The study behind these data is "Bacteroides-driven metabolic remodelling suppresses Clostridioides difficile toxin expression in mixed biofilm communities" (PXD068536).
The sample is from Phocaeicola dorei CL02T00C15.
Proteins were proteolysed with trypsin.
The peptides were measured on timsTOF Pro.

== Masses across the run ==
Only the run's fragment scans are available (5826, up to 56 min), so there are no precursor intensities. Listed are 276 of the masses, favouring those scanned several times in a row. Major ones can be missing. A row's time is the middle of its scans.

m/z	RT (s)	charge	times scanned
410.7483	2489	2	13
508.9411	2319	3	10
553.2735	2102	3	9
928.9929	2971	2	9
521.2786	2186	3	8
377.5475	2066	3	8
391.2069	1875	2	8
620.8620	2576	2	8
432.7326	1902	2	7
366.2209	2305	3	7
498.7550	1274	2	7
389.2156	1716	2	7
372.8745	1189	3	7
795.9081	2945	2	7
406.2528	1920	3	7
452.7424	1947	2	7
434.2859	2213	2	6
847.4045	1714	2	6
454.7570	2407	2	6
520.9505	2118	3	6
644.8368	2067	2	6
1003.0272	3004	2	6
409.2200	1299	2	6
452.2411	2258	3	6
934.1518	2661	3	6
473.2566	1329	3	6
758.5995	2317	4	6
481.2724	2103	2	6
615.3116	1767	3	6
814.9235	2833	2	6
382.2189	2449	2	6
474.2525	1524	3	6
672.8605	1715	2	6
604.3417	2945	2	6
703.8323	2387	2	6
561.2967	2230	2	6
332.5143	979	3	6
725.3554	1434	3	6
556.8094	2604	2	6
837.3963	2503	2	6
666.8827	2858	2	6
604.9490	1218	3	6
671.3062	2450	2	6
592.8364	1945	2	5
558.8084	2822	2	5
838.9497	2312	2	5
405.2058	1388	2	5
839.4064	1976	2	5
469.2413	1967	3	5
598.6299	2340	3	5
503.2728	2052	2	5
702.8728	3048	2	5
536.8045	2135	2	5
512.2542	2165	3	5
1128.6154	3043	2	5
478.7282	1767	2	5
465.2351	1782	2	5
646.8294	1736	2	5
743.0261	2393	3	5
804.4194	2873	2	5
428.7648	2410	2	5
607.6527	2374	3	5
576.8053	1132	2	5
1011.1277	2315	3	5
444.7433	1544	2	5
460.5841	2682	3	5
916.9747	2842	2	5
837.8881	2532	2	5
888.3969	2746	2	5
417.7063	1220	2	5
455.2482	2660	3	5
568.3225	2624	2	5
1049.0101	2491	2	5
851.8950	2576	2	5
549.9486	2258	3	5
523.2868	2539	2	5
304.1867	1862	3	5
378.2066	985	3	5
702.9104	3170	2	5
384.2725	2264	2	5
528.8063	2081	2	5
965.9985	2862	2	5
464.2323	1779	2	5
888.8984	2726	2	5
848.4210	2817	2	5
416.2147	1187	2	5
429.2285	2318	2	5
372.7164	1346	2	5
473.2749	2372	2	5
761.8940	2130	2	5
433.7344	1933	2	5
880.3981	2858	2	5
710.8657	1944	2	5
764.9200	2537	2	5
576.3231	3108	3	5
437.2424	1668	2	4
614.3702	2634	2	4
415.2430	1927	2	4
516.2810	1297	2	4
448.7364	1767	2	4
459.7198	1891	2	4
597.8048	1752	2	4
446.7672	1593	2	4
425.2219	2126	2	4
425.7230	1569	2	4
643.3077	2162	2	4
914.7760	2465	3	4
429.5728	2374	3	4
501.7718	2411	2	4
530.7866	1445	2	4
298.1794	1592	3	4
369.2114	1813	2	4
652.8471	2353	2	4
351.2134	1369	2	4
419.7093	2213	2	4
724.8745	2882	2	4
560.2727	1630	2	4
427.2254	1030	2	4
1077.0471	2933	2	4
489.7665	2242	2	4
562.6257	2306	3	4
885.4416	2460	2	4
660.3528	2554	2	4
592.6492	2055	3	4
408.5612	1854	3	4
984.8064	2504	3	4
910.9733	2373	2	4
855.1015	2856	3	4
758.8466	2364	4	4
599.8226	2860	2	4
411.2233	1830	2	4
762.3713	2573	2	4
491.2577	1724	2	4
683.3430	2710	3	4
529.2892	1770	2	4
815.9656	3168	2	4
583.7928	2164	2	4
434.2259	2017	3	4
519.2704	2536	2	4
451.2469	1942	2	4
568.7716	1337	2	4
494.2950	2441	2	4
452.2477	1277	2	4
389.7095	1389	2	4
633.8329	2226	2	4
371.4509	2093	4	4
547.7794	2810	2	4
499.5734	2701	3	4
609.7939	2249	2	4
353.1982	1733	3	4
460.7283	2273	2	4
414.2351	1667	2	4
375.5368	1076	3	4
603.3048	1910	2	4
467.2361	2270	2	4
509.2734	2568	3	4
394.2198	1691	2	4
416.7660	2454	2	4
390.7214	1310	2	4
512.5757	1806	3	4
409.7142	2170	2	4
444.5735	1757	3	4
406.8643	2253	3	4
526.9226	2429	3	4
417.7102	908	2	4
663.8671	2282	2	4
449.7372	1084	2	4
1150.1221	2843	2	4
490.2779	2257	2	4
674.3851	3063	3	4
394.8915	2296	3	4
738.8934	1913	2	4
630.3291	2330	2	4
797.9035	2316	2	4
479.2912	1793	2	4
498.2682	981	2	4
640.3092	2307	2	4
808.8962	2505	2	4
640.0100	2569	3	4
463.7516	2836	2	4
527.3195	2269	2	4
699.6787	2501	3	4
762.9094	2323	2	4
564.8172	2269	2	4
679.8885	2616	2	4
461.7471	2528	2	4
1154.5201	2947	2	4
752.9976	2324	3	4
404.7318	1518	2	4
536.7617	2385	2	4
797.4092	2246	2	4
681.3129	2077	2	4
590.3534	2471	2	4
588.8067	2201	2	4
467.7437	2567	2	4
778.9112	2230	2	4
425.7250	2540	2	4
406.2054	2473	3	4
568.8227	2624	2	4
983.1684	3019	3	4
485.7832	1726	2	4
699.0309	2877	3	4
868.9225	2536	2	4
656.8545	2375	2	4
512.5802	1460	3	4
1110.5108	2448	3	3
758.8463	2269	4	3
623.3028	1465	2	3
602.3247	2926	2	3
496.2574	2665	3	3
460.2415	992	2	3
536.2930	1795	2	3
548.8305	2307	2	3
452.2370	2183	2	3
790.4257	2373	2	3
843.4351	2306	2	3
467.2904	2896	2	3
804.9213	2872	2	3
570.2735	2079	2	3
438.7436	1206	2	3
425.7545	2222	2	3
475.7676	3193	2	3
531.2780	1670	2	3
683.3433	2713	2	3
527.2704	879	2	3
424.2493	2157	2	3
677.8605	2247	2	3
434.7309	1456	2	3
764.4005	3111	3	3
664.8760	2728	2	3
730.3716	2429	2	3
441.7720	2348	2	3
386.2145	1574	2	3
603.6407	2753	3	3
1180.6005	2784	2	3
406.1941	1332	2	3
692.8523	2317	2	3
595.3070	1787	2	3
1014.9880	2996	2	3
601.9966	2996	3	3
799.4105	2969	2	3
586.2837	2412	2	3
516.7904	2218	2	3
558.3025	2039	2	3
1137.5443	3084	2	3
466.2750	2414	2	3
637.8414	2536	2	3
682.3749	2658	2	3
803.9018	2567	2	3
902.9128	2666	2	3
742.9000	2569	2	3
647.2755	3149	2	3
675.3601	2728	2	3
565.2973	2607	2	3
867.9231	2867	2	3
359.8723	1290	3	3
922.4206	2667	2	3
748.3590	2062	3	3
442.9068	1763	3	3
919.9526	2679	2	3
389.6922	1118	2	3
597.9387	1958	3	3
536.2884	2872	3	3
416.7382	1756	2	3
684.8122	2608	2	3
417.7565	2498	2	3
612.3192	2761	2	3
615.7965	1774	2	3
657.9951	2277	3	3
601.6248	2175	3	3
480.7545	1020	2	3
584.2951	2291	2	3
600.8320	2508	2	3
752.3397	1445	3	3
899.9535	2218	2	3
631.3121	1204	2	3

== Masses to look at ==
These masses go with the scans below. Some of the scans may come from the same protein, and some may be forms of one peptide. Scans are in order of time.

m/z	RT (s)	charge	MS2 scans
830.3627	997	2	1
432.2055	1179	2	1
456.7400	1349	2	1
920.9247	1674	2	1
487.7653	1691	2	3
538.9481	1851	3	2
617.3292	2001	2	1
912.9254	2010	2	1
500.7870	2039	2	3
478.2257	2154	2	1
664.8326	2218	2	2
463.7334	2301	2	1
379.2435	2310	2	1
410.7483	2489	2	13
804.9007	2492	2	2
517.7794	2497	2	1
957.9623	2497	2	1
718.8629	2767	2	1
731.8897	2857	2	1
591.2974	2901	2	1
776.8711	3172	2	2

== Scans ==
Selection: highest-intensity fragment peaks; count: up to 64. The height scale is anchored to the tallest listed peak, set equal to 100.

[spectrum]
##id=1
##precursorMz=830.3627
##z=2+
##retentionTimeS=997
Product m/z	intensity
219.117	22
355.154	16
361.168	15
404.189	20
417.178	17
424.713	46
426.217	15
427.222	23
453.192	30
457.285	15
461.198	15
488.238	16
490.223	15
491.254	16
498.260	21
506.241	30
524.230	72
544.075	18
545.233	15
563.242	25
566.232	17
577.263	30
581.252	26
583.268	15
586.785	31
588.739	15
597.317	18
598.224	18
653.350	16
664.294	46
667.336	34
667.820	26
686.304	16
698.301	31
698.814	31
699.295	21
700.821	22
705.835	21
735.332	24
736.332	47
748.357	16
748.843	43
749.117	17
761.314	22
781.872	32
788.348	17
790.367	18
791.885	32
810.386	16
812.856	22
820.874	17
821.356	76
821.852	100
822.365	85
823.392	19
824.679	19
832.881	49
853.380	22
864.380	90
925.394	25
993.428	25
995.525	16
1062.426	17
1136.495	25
Suggested sequence: YTSTAGSQEASSSNNR
Confidence: 99%
Other candidates: n/a
Source protein: Collagen-like protein (CE91St7_24380, A0A5M5ZZU5)
Ion assignments: 577.263 y5, 664.294 y6, 735.332 y7, 864.380 y8, 1136.495 y11, 698.301 y14²⁺, 453.192 b4, 524.230 b5, 581.252 b6, 925.394 b9, 1062.426 y10-NH3, 563.242 b6-H2O, 821.356 precursor-H2O²⁺, 821.852 precursor-NH3²⁺, 361.168 int. TSTA

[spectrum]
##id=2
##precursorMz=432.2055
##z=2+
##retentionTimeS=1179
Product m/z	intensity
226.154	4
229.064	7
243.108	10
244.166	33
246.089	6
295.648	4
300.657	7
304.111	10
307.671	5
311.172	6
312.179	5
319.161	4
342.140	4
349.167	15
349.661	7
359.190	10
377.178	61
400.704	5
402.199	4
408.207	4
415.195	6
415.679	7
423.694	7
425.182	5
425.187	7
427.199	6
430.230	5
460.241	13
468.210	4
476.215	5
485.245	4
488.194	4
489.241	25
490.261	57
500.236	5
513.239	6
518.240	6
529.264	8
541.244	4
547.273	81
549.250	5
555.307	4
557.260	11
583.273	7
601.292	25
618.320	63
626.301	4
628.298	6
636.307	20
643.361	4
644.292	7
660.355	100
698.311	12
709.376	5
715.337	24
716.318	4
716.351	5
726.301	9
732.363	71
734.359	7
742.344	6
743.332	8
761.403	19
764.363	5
Suggested sequence: MNQLSDR
Confidence: 99%
Other candidates: n/a
Source protein: Aminotransferase (E1I98_19465, A0A0K2HDS4)
Ion assignments: 377.178 y3, 490.261 y4, 618.320 y5, 732.363 y6, 246.089 b2, 601.292 y5-NH3, 300.657 y5-H2O²⁺, 715.337 y6-NH3, 229.064 b2-NH3, 423.694 precursor-NH3²⁺
Probably co-isolated: TTLSTDPK (2+, m/z 431.73): 244.166 y2, 359.190 y3, 460.241 y4, 547.273 y5, 660.355 y6, 761.403 y7

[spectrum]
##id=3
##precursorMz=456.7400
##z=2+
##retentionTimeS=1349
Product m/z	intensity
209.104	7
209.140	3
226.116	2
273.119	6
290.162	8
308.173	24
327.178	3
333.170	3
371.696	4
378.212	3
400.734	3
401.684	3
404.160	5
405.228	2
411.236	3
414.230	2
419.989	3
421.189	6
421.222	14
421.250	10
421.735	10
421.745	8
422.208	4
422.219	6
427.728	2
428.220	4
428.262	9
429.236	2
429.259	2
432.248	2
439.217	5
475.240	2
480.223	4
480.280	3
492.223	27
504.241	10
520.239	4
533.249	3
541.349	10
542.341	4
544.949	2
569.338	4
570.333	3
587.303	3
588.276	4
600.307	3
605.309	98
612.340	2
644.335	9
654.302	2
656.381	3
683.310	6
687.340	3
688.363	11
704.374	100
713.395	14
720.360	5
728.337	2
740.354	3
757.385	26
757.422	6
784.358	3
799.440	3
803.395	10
Suggested sequence: AHVIAMDR
Confidence: 99%
Other candidates: n/a
Source protein: UDP-glucose 4-epimerase (galE, A0A5C6KWG7)
Ion assignments: 421.189 y3, 492.223 y4, 605.309 y5, 704.374 y6, 421.222 y7²⁺, 209.104 b2, 308.173 b3, 421.250 b4, 273.119 y2-NH3, 404.160 y3-NH3, 587.303 y5-H2O, 588.276 y5-NH3, 687.340 y6-NH3, 290.162 b3-H2O, 720.360 b7-H2O

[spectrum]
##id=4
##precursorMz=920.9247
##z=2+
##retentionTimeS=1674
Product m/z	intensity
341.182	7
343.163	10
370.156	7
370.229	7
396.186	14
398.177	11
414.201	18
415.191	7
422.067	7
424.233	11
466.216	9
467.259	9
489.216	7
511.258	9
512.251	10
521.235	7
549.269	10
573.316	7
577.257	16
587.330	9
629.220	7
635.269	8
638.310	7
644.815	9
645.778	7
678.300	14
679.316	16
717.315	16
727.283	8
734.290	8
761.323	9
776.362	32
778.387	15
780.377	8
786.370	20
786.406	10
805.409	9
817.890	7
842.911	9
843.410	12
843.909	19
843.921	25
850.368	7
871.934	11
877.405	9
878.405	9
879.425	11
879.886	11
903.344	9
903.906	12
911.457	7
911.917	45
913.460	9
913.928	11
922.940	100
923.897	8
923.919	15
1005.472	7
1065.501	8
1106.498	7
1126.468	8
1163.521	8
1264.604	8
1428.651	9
Suggested sequence: AAEAAYTGTQTPVEEM(+15.99)R
Confidence: 99%
Other candidates: n/a
Source protein: Aminotransferase (E1I98_19465, A0A0K2HDS4)
Ion assignments: 679.316 y5, 776.362 y6, 877.405 y7, 1005.472 y8, 1106.498 y9, 1163.521 y10, 1264.604 y11, 343.163 b4, 414.201 b5, 577.257 b6, 678.300 b7, 1065.501 b11, 396.186 b5-H2O, 717.315 b8-H2O, 549.269 a6, 911.917 precursor-H2O²⁺, 878.405 y7 iso1

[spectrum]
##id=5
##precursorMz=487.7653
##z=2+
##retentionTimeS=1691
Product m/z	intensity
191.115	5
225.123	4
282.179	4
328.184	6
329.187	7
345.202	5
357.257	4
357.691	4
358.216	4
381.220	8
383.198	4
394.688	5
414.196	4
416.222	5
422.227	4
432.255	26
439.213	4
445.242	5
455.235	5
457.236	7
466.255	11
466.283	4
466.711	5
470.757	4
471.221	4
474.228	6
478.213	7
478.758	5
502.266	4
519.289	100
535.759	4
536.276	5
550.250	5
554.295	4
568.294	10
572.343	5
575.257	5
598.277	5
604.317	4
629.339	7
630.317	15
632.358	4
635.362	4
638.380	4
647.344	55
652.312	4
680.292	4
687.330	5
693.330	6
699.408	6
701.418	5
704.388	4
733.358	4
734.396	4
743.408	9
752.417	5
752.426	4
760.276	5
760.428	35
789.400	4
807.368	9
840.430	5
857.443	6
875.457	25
Suggested sequence: VDLQSGSIR
Confidence: 99%
Other candidates: n/a
Source protein: Chromosome segregation protein SMC (CE91St7_21040, A0A076J094)
Ion assignments: 432.255 y4, 519.289 y5, 647.344 y6, 760.428 y7, 875.457 y8, 328.184 b3, 687.330 b7, 502.266 y5-NH3, 629.339 y6-H2O, 630.317 y6-NH3, 743.408 y7-NH3, 857.443 y8-H2O, 439.213 b4-NH3, 478.758 precursor-H2O²⁺

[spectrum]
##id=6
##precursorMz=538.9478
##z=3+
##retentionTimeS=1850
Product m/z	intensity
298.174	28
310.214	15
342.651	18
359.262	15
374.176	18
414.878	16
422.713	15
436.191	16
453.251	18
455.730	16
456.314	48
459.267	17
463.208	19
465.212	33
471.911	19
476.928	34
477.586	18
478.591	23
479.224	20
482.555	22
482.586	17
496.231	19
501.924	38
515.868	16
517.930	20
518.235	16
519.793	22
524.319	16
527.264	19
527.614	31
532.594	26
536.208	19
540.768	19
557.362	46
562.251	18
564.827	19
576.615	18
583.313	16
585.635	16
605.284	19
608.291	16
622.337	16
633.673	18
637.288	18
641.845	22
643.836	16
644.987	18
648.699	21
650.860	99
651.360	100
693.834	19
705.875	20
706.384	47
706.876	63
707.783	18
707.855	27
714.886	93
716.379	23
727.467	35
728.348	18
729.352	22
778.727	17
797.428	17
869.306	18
Suggested sequence: GEQGDKGTDGLTPVIK
Confidence: 99%
Other candidates: n/a
Source protein: Collagen-like protein (CE91St7_24380, A0A5M5ZZU5)
Ion assignments: 359.262 y3, 456.314 y4, 557.362 y5, 727.467 y7, 564.827 y11²⁺, 622.337 y12²⁺, 650.860 y13²⁺, 714.886 y14²⁺, 641.845 y13-H2O²⁺, 705.875 y14-H2O²⁺, 706.384 y14-NH3²⁺, 298.174 int. TPV, 651.360 y13²⁺ iso1

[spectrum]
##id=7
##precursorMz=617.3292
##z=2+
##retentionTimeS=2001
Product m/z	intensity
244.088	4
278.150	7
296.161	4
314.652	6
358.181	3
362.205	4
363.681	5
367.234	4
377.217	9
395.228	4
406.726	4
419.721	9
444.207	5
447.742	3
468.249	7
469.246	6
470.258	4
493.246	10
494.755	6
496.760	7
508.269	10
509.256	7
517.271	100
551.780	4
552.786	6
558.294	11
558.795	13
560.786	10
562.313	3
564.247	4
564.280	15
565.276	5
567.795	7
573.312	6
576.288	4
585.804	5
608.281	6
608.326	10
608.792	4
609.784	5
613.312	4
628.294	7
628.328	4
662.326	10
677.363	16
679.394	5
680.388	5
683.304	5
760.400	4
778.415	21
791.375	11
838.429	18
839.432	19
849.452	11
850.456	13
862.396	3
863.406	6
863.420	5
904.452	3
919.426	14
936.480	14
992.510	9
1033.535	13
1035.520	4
Suggested sequence: LSPSATLAMSQK
Confidence: 99%
Other candidates: n/a
Source protein: Aminotransferase (E1I98_19465, A0A0K2HDS4)
Ion assignments: 362.205 y3, 493.246 y4, 564.280 y5, 677.363 y6, 778.415 y7, 849.452 y8, 936.480 y9, 1033.535 y10, 517.271 y10²⁺, 560.786 y11²⁺, 760.400 y7-H2O, 508.269 y10-H2O²⁺, 551.780 y11-H2O²⁺, 608.326 precursor-H2O²⁺, 470.258 int. PSATL

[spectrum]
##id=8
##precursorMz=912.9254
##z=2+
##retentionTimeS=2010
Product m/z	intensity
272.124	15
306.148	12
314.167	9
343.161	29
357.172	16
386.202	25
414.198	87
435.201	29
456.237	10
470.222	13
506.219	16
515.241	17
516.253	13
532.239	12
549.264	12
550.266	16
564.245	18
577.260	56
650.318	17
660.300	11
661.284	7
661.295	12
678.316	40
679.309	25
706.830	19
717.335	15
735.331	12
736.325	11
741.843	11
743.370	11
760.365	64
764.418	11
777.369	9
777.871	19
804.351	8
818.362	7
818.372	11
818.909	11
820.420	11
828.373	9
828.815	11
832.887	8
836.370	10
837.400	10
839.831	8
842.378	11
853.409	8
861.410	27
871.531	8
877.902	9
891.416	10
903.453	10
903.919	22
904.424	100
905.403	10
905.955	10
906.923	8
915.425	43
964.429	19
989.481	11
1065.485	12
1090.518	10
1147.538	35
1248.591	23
Compared with scan 4, this peptide measures about 16.00 Da lighter. The peaks in common include that scan's b4, b5, b6, b7 and b11. Moved by the same mass: scan 4's y6 to 760.365, y7 to 861.410, y8 to 989.481, y9 to 1090.518, y10 to 1147.538.
Suggested sequence: AAEAAYTGTQTPVEEMR
Confidence: 99%
Other candidates: n/a
Source protein: Aminotransferase (E1I98_19465, A0A0K2HDS4)
Ion assignments: 435.201 y3, 564.245 y4, 760.365 y6, 861.410 y7, 989.481 y8, 1090.518 y9, 1147.538 y10, 1248.591 y11, 741.843 y13²⁺, 777.369 y14²⁺, 272.124 b3, 343.161 b4, 414.198 b5, 577.260 b6, 678.316 b7, 735.331 b8, 836.370 b9, 964.429 b10, 1065.485 b11, 832.887 y15-H2O²⁺, 660.300 b7-H2O, 818.372 b9-H2O, 386.202 a5, 549.264 a6, 650.318 a7, 903.919 precursor-H2O²⁺

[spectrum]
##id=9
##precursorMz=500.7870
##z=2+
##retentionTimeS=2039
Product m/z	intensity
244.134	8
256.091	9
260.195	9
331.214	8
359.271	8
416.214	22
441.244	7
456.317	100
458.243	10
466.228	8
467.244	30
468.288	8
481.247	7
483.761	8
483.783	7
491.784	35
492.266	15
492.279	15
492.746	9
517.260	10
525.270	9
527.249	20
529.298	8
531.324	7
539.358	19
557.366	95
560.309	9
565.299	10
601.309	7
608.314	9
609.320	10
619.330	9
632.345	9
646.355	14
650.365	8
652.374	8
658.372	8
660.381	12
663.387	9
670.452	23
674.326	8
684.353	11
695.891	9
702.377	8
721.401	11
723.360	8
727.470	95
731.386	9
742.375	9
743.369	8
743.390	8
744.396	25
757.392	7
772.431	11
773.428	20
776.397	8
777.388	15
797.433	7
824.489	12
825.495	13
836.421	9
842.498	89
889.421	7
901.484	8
Against scan 6, the neutral mass is about 614.26 Da lighter. Recurring here: scan 6's y3, y4, y5 and y7.
Suggested sequence: GTDGLTPVIK
Confidence: 99%
Other candidates: n/a
Source protein: Collagen-like protein (CE91St7_24380, A0A5M5ZZU5)
Ion assignments: 260.195 y2, 359.271 y3, 456.317 y4, 557.366 y5, 670.452 y6, 727.470 y7, 842.498 y8, 539.358 y5-H2O, 824.489 y8-H2O, 256.091 b3-H2O, 527.249 b6-H2O, 723.360 b8-H2O, 491.784 precursor-H2O²⁺, 492.279 precursor-NH3²⁺, 825.495 y8-H2O iso1

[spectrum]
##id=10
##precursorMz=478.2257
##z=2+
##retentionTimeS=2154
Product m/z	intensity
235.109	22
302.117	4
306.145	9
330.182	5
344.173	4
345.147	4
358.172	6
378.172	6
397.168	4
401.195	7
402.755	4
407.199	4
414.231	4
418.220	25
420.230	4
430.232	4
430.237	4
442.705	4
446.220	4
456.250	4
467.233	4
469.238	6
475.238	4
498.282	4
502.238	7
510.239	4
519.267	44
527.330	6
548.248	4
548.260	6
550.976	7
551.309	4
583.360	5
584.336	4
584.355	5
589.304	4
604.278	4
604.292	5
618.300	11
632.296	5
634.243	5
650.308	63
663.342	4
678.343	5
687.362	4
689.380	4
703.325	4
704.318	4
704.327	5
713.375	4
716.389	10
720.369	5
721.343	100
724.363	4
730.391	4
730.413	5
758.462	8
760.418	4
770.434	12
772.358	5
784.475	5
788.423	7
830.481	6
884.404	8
Suggested sequence: AYAMTGWR
Confidence: 99%
Other candidates: n/a
Source protein: Aminotransferase (E1I98_19465, A0A0K2HDS4)
Ion assignments: 418.220 y3, 519.267 y4, 650.308 y5, 721.343 y6, 884.404 y7, 442.705 y7²⁺, 235.109 b2, 306.145 b3, 344.173 y2-NH3, 401.195 y3-NH3, 502.238 y4-NH3, 632.296 y5-H2O, 704.318 y6-NH3

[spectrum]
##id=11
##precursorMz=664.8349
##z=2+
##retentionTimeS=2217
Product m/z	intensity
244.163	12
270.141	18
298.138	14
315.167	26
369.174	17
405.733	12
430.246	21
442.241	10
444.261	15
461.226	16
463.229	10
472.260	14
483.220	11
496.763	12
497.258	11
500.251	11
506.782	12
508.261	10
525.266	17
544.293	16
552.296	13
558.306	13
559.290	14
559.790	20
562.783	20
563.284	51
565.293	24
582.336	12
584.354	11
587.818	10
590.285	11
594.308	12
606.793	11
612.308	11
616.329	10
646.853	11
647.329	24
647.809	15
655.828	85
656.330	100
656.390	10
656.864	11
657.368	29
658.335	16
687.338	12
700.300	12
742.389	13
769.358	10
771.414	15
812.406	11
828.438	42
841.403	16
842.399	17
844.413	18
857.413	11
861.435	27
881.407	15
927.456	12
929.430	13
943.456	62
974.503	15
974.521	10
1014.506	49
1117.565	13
Suggested sequence: QSVADGNINWPK
Confidence: 99%
Other candidates: n/a
Source protein: Collagen-like protein (CE91St7_24380, A0A5M5ZZU5)
Ion assignments: 244.163 y2, 430.246 y3, 544.293 y4, 657.368 y5, 771.414 y6, 828.438 y7, 943.456 y8, 1014.506 y9, 315.167 b3, 463.229 y8-H2O²⁺, 298.138 b3-NH3, 369.174 b4-NH3, 483.220 b5-H2O, 881.407 b9-H2O, 655.828 precursor-H2O²⁺, 656.330 precursor-NH3²⁺

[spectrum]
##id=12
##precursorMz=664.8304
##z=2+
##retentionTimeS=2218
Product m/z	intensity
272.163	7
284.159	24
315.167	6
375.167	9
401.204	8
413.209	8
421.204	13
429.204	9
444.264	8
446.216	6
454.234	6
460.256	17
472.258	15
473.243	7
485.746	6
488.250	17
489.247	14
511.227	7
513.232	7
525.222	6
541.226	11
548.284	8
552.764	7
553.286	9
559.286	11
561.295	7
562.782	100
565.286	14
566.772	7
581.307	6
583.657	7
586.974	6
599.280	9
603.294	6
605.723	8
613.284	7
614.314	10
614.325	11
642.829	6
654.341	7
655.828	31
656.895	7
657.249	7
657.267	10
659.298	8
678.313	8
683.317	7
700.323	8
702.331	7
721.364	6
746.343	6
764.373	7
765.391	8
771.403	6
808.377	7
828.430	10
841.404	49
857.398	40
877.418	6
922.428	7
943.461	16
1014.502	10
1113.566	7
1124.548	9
The same precursor as scan 11 and at about the same time. Recurring here: that scan's b3, y6, y7, y8 and y9.
Suggested sequence: QSVADGNINWPK
Confidence: 90%
Other candidates: n/a
Source protein: Collagen-like protein (CE91St7_24380, A0A5M5ZZU5)
Ion assignments: 771.403 y6, 828.430 y7, 943.461 y8, 1014.502 y9, 1113.566 y10, 315.167 b3, 548.284 y10-H2O²⁺, 541.226 b6-NH3, 655.828 precursor-H2O²⁺

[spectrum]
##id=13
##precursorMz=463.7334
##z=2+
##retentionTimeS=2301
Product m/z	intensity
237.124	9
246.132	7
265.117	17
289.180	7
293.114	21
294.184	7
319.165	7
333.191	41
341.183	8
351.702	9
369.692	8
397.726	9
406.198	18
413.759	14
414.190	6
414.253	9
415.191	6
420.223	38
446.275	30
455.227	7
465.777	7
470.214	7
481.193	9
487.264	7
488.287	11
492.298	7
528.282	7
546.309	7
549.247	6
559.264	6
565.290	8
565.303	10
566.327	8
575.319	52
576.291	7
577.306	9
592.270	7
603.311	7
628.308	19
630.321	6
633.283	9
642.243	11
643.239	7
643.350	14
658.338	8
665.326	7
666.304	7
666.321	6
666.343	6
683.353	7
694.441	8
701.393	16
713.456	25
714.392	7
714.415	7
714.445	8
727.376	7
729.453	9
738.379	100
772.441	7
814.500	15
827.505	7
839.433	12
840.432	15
Suggested sequence: STYELWK
Confidence: 98%
Other candidates: n/a
Source protein: Collagen-like protein (CE91St7_24380, A0A5M5ZZU5)
Ion assignments: 333.191 y2, 446.275 y3, 575.319 y4, 738.379 y5, 369.692 y5²⁺, 839.433 y6, 420.223 y6²⁺, 481.193 b4, 455.227 precursor-NH3²⁺, 406.198 int. YEL

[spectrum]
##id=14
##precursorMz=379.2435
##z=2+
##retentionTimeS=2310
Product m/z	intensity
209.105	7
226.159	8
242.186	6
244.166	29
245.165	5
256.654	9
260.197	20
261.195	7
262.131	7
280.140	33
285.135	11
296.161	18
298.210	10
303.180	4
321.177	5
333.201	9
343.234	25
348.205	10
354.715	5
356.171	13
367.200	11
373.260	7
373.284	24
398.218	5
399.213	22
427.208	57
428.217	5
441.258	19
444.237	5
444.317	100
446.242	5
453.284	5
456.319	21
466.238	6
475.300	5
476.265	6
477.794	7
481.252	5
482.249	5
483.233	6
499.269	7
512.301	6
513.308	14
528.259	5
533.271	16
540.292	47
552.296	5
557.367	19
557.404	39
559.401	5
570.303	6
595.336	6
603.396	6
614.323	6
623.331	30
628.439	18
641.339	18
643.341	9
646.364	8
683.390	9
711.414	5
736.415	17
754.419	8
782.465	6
Suggested sequence: EALALLK
Confidence: 98%
Other candidates: n/a
Source protein: Aminotransferase (E1I98_19465, A0A0K2HDS4)
Ion assignments: 260.197 y2, 373.284 y3, 444.317 y4, 557.404 y5, 628.439 y6, 242.186 y2-H2O, 296.161 b3-H2O, 367.200 b4-H2O, 298.210 int. LAL

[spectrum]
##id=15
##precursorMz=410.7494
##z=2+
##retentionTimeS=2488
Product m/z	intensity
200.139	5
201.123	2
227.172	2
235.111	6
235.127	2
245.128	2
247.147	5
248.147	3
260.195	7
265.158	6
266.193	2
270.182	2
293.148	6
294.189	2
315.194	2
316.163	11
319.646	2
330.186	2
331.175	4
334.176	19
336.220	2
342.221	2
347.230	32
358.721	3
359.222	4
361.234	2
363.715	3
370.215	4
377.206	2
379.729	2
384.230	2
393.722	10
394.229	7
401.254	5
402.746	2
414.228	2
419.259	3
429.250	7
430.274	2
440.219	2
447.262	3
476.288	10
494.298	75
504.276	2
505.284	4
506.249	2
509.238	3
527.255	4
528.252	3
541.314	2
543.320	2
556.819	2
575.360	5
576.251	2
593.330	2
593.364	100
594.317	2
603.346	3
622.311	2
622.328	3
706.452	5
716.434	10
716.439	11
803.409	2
Suggested sequence: no reliable match

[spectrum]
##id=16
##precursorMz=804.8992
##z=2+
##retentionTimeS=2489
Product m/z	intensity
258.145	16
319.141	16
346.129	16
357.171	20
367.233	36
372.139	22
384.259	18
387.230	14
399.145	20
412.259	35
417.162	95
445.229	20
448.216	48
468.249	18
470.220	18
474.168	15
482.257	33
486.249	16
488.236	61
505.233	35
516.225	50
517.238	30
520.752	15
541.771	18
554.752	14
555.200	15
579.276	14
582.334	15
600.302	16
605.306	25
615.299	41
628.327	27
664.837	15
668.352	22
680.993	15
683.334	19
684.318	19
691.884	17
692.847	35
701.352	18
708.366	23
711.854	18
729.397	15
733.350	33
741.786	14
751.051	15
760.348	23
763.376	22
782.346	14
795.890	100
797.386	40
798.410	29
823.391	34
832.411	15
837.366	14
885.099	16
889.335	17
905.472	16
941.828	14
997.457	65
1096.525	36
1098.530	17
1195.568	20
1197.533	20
Suggested sequence: QIGISDYVEVSQDR
Confidence: 90%
Other candidates: n/a
Source protein: MaoC family dehydratase (FSA04_20985, A0A5C6JZD4)
Ion assignments: 505.233 y4, 733.350 y6, 832.411 y7, 1197.533 y10, 684.318 y12²⁺, 412.259 b4, 482.257 b5-NH3, 760.348 b7-NH3, 384.259 a4, 795.890 precursor-H2O²⁺

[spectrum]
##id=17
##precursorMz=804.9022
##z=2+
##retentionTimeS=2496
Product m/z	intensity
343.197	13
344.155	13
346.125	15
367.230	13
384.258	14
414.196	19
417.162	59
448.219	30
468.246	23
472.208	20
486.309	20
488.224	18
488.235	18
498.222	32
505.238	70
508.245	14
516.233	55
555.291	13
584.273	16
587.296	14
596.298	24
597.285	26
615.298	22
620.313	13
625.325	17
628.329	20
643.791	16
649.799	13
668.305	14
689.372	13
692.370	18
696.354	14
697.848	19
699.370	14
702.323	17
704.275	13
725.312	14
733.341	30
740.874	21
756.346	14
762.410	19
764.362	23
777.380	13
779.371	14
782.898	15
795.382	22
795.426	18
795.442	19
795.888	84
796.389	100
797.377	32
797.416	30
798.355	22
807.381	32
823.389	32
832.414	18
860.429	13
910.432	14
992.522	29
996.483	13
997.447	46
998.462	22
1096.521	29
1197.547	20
The same precursor as scan 16 and at about the same time. Shared peaks include that scan's y4, y6, y7 and y10.
Suggested sequence: QIGISDYVEVSQDR
Confidence: 90%
Other candidates: n/a
Source protein: MaoC family dehydratase (FSA04_20985, A0A5C6JZD4)
Ion assignments: 505.238 y4, 733.341 y6, 832.414 y7, 1197.547 y10, 740.874 y13²⁺, 777.380 b7, 596.298 b6-H2O, 597.285 b6-NH3, 795.888 precursor-H2O²⁺, 796.389 precursor-NH3²⁺

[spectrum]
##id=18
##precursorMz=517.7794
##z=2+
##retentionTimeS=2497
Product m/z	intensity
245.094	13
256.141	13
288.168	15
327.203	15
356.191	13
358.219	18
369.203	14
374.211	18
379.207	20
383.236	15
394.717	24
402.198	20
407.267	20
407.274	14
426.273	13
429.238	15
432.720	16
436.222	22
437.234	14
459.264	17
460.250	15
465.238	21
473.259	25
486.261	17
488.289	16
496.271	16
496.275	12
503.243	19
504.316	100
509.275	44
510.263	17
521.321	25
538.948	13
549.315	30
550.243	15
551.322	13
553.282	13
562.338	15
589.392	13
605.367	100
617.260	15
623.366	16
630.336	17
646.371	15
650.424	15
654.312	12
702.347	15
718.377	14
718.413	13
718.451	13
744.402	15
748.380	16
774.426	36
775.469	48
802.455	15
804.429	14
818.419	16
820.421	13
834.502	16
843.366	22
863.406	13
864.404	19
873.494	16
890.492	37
Suggested sequence: GSDGLTPFIK
Confidence: 99%
Other candidates: n/a
Source protein: Collagen-like protein (CE91St7_24380, A0A5M5ZZU5)
Ion assignments: 407.267 y3, 504.316 y4, 605.367 y5, 718.451 y6, 775.469 y7, 890.492 y8, 437.234 y8-NH3²⁺, 509.275 precursor-NH3²⁺

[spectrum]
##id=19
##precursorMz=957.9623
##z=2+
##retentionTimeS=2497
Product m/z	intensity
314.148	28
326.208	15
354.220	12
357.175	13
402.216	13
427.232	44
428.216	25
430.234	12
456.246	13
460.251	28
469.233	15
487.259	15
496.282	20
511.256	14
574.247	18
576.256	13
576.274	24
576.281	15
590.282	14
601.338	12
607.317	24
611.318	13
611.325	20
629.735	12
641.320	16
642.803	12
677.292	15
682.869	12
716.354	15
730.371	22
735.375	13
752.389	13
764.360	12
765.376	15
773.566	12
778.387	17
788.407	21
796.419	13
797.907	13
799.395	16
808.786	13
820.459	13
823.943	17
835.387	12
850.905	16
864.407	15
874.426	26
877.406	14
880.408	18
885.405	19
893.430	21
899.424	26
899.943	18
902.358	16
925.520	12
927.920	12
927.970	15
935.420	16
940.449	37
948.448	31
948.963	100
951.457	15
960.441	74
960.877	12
Suggested sequence: QNAITTTSDFTGAFNQAK
Confidence: 90%
Other candidates: n/a
Source protein: GTP cyclohydrolase 1 (folE, A0A5C6L192)
Ion assignments: 460.251 y4, 607.317 y5, 735.375 y7, 314.148 b3, 427.232 b4, 730.371 b7, 590.282 y5-NH3, 885.405 y17-NH3²⁺, 511.256 b5-NH3, 611.318 b6-H2O, 799.395 b8-H2O, 948.963 precursor-H2O²⁺

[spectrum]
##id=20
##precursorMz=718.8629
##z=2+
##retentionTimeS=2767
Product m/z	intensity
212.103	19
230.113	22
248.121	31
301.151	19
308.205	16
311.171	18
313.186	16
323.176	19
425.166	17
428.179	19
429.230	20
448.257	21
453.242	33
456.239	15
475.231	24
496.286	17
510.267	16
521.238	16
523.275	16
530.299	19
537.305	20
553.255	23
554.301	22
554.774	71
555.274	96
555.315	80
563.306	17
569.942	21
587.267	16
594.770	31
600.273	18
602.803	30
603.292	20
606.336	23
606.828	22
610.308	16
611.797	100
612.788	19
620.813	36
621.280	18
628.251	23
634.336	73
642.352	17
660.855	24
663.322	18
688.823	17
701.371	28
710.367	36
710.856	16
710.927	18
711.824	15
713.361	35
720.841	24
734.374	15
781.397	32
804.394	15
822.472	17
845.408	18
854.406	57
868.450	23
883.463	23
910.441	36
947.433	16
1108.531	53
Suggested sequence: ITNPTEFWSVSR
Confidence: 99%
Other candidates: n/a
Source protein: Chromosome segregation protein SMC (CE91St7_21040, A0A076J094)
Ion assignments: 448.257 y4, 634.336 y5, 781.397 y6, 910.441 y7, 1108.531 y9, 554.774 y9²⁺, 611.797 y10²⁺, 603.292 y10-NH3²⁺, 311.171 b3-H2O, 555.274 y9²⁺ iso1

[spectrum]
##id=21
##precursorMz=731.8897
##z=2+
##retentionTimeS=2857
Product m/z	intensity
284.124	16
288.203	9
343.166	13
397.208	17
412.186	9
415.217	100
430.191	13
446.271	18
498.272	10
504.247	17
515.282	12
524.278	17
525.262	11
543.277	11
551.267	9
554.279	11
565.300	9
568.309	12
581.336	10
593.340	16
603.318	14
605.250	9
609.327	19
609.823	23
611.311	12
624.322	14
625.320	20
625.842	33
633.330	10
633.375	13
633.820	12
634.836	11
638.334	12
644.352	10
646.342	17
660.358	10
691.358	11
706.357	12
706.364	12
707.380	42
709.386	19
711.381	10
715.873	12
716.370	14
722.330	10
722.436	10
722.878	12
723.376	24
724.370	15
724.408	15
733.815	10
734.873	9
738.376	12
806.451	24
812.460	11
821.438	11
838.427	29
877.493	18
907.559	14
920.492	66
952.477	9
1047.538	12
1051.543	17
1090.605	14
Suggested sequence: GSLDGINVNFTGIR
Confidence: 99%
Other candidates: n/a
Source protein: Uncharacterized protein (GKD17_12340, A0A858XNQ6)
Ion assignments: 288.203 y2, 446.271 y4, 593.340 y5, 707.380 y6, 806.451 y7, 920.492 y8, 1090.605 y10, 603.318 y11²⁺, 430.191 b5, 543.277 b6, 412.186 b5-H2O, 525.262 b6-H2O, 738.376 b8-H2O, 515.282 a6, 722.878 precursor-H2O²⁺, 723.376 precursor-NH3²⁺

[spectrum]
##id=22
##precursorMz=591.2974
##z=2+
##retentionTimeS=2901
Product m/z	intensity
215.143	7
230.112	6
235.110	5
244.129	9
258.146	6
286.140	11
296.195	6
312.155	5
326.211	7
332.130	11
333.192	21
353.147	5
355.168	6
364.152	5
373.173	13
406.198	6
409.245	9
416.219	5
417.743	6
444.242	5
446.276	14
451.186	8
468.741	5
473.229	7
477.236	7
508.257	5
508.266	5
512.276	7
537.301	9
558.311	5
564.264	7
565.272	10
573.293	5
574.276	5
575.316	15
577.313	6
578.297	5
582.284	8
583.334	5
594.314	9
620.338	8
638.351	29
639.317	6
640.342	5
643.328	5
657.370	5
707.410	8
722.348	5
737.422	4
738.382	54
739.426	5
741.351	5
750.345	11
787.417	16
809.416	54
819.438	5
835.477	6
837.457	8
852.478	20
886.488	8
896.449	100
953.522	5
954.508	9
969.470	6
Suggested sequence: DGLSAYELWK
Confidence: 99%
Other candidates: n/a
Source protein: Collagen-like protein (CE91St7_24380, A0A5M5ZZU5)
Ion assignments: 333.192 y2, 446.276 y3, 575.316 y4, 738.382 y5, 809.416 y6, 896.449 y7, 286.140 b3, 373.173 b4, 258.146 a3, 582.284 precursor-H2O²⁺, 235.110 int. AY, 364.152 int. AYE, 406.198 int. YEL, 477.236 int. AYEL

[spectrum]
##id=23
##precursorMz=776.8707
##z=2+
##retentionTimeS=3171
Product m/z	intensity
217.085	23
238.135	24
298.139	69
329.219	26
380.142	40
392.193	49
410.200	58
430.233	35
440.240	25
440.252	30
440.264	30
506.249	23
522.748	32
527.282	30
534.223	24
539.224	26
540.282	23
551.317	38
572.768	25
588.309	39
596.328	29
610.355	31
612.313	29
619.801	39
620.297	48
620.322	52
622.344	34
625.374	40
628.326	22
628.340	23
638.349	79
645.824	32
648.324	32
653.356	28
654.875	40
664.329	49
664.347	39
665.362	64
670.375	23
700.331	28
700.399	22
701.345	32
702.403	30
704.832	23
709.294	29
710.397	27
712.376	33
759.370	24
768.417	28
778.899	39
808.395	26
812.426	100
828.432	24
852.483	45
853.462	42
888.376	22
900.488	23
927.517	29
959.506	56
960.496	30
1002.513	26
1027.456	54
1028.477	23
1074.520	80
Suggested sequence: VSEYDFFNYLAGK
Confidence: 90%
Other candidates: n/a
Source protein: Collagen-like protein (CE91St7_24380, A0A5M5ZZU5)
Ion assignments: 551.317 y5, 665.362 y6, 812.426 y7, 959.506 y8, 1074.520 y9, 888.376 b7, 648.324 y6-NH3, 298.139 b3-H2O, 380.142 int. SEY

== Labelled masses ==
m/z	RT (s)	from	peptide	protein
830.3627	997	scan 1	YTSTAGSQEASSSNNR	Collagen-like protein (A0A5M5ZZU5)
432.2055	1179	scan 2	MNQLSDR	Aminotransferase (A0A0K2HDS4)
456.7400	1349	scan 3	AHVIAMDR	galE
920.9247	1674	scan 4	AAEAAYTGTQTPVEEM(+15.99)R	Aminotransferase (A0A0K2HDS4)
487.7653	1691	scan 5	VDLQSGSIR	Chromosome segregation protein SMC (A0A076J094)
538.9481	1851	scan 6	GEQGDKGTDGLTPVIK	Collagen-like protein (A0A5M5ZZU5)
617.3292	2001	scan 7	LSPSATLAMSQK	Aminotransferase (A0A0K2HDS4)
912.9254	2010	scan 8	AAEAAYTGTQTPVEEMR	Aminotransferase (A0A0K2HDS4)
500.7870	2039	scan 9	GTDGLTPVIK	Collagen-like protein (A0A5M5ZZU5)
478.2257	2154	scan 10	AYAMTGWR	Aminotransferase (A0A0K2HDS4)
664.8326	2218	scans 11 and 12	QSVADGNINWPK	Collagen-like protein (A0A5M5ZZU5)
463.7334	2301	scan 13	STYELWK	Collagen-like protein (A0A5M5ZZU5)
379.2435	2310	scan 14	EALALLK	Aminotransferase (A0A0K2HDS4)
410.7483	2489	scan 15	unassigned	-
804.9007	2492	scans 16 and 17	QIGISDYVEVSQDR	MaoC family dehydratase (A0A5C6JZD4)
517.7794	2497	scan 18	GSDGLTPFIK	Collagen-like protein (A0A5M5ZZU5)
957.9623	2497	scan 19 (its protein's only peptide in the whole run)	QNAITTTSDFTGAFNQAK	folE (rests on one peptide)
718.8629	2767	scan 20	ITNPTEFWSVSR	Chromosome segregation protein SMC (A0A076J094)
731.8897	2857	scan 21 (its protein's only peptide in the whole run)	GSLDGINVNFTGIR	Uncharacterized protein (A0A858XNQ6) (rests on one peptide)
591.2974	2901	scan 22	DGLSAYELWK	Collagen-like protein (A0A5M5ZZU5)
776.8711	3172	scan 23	VSEYDFFNYLAGK	Collagen-like protein (A0A5M5ZZU5)

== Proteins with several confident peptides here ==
- Scans 1, 6, 9, 11, 12, 13, 18, 22 and 23: 8 peptides of Collagen-like protein (CE91St7_24380, A0A5M5ZZU5). These scans cover residues 162-183, 263-272, 292-307, 408-414, 437-449 and 851-866 of its 932 residues.
- Scans 2, 4, 7, 8, 10 and 14: 5 peptides of Aminotransferase (E1I98_19465, A0A0K2HDS4). These scans cover residues 1-7, 11-22, 238-245, 277-293 and 391-397 of its 397 residues.
- Scans 5 and 20: 2 peptides of Chromosome segregation protein SMC (CE91St7_21040, A0A076J094). These scans cover residues 69-77 and 264-275 of its 282 residues.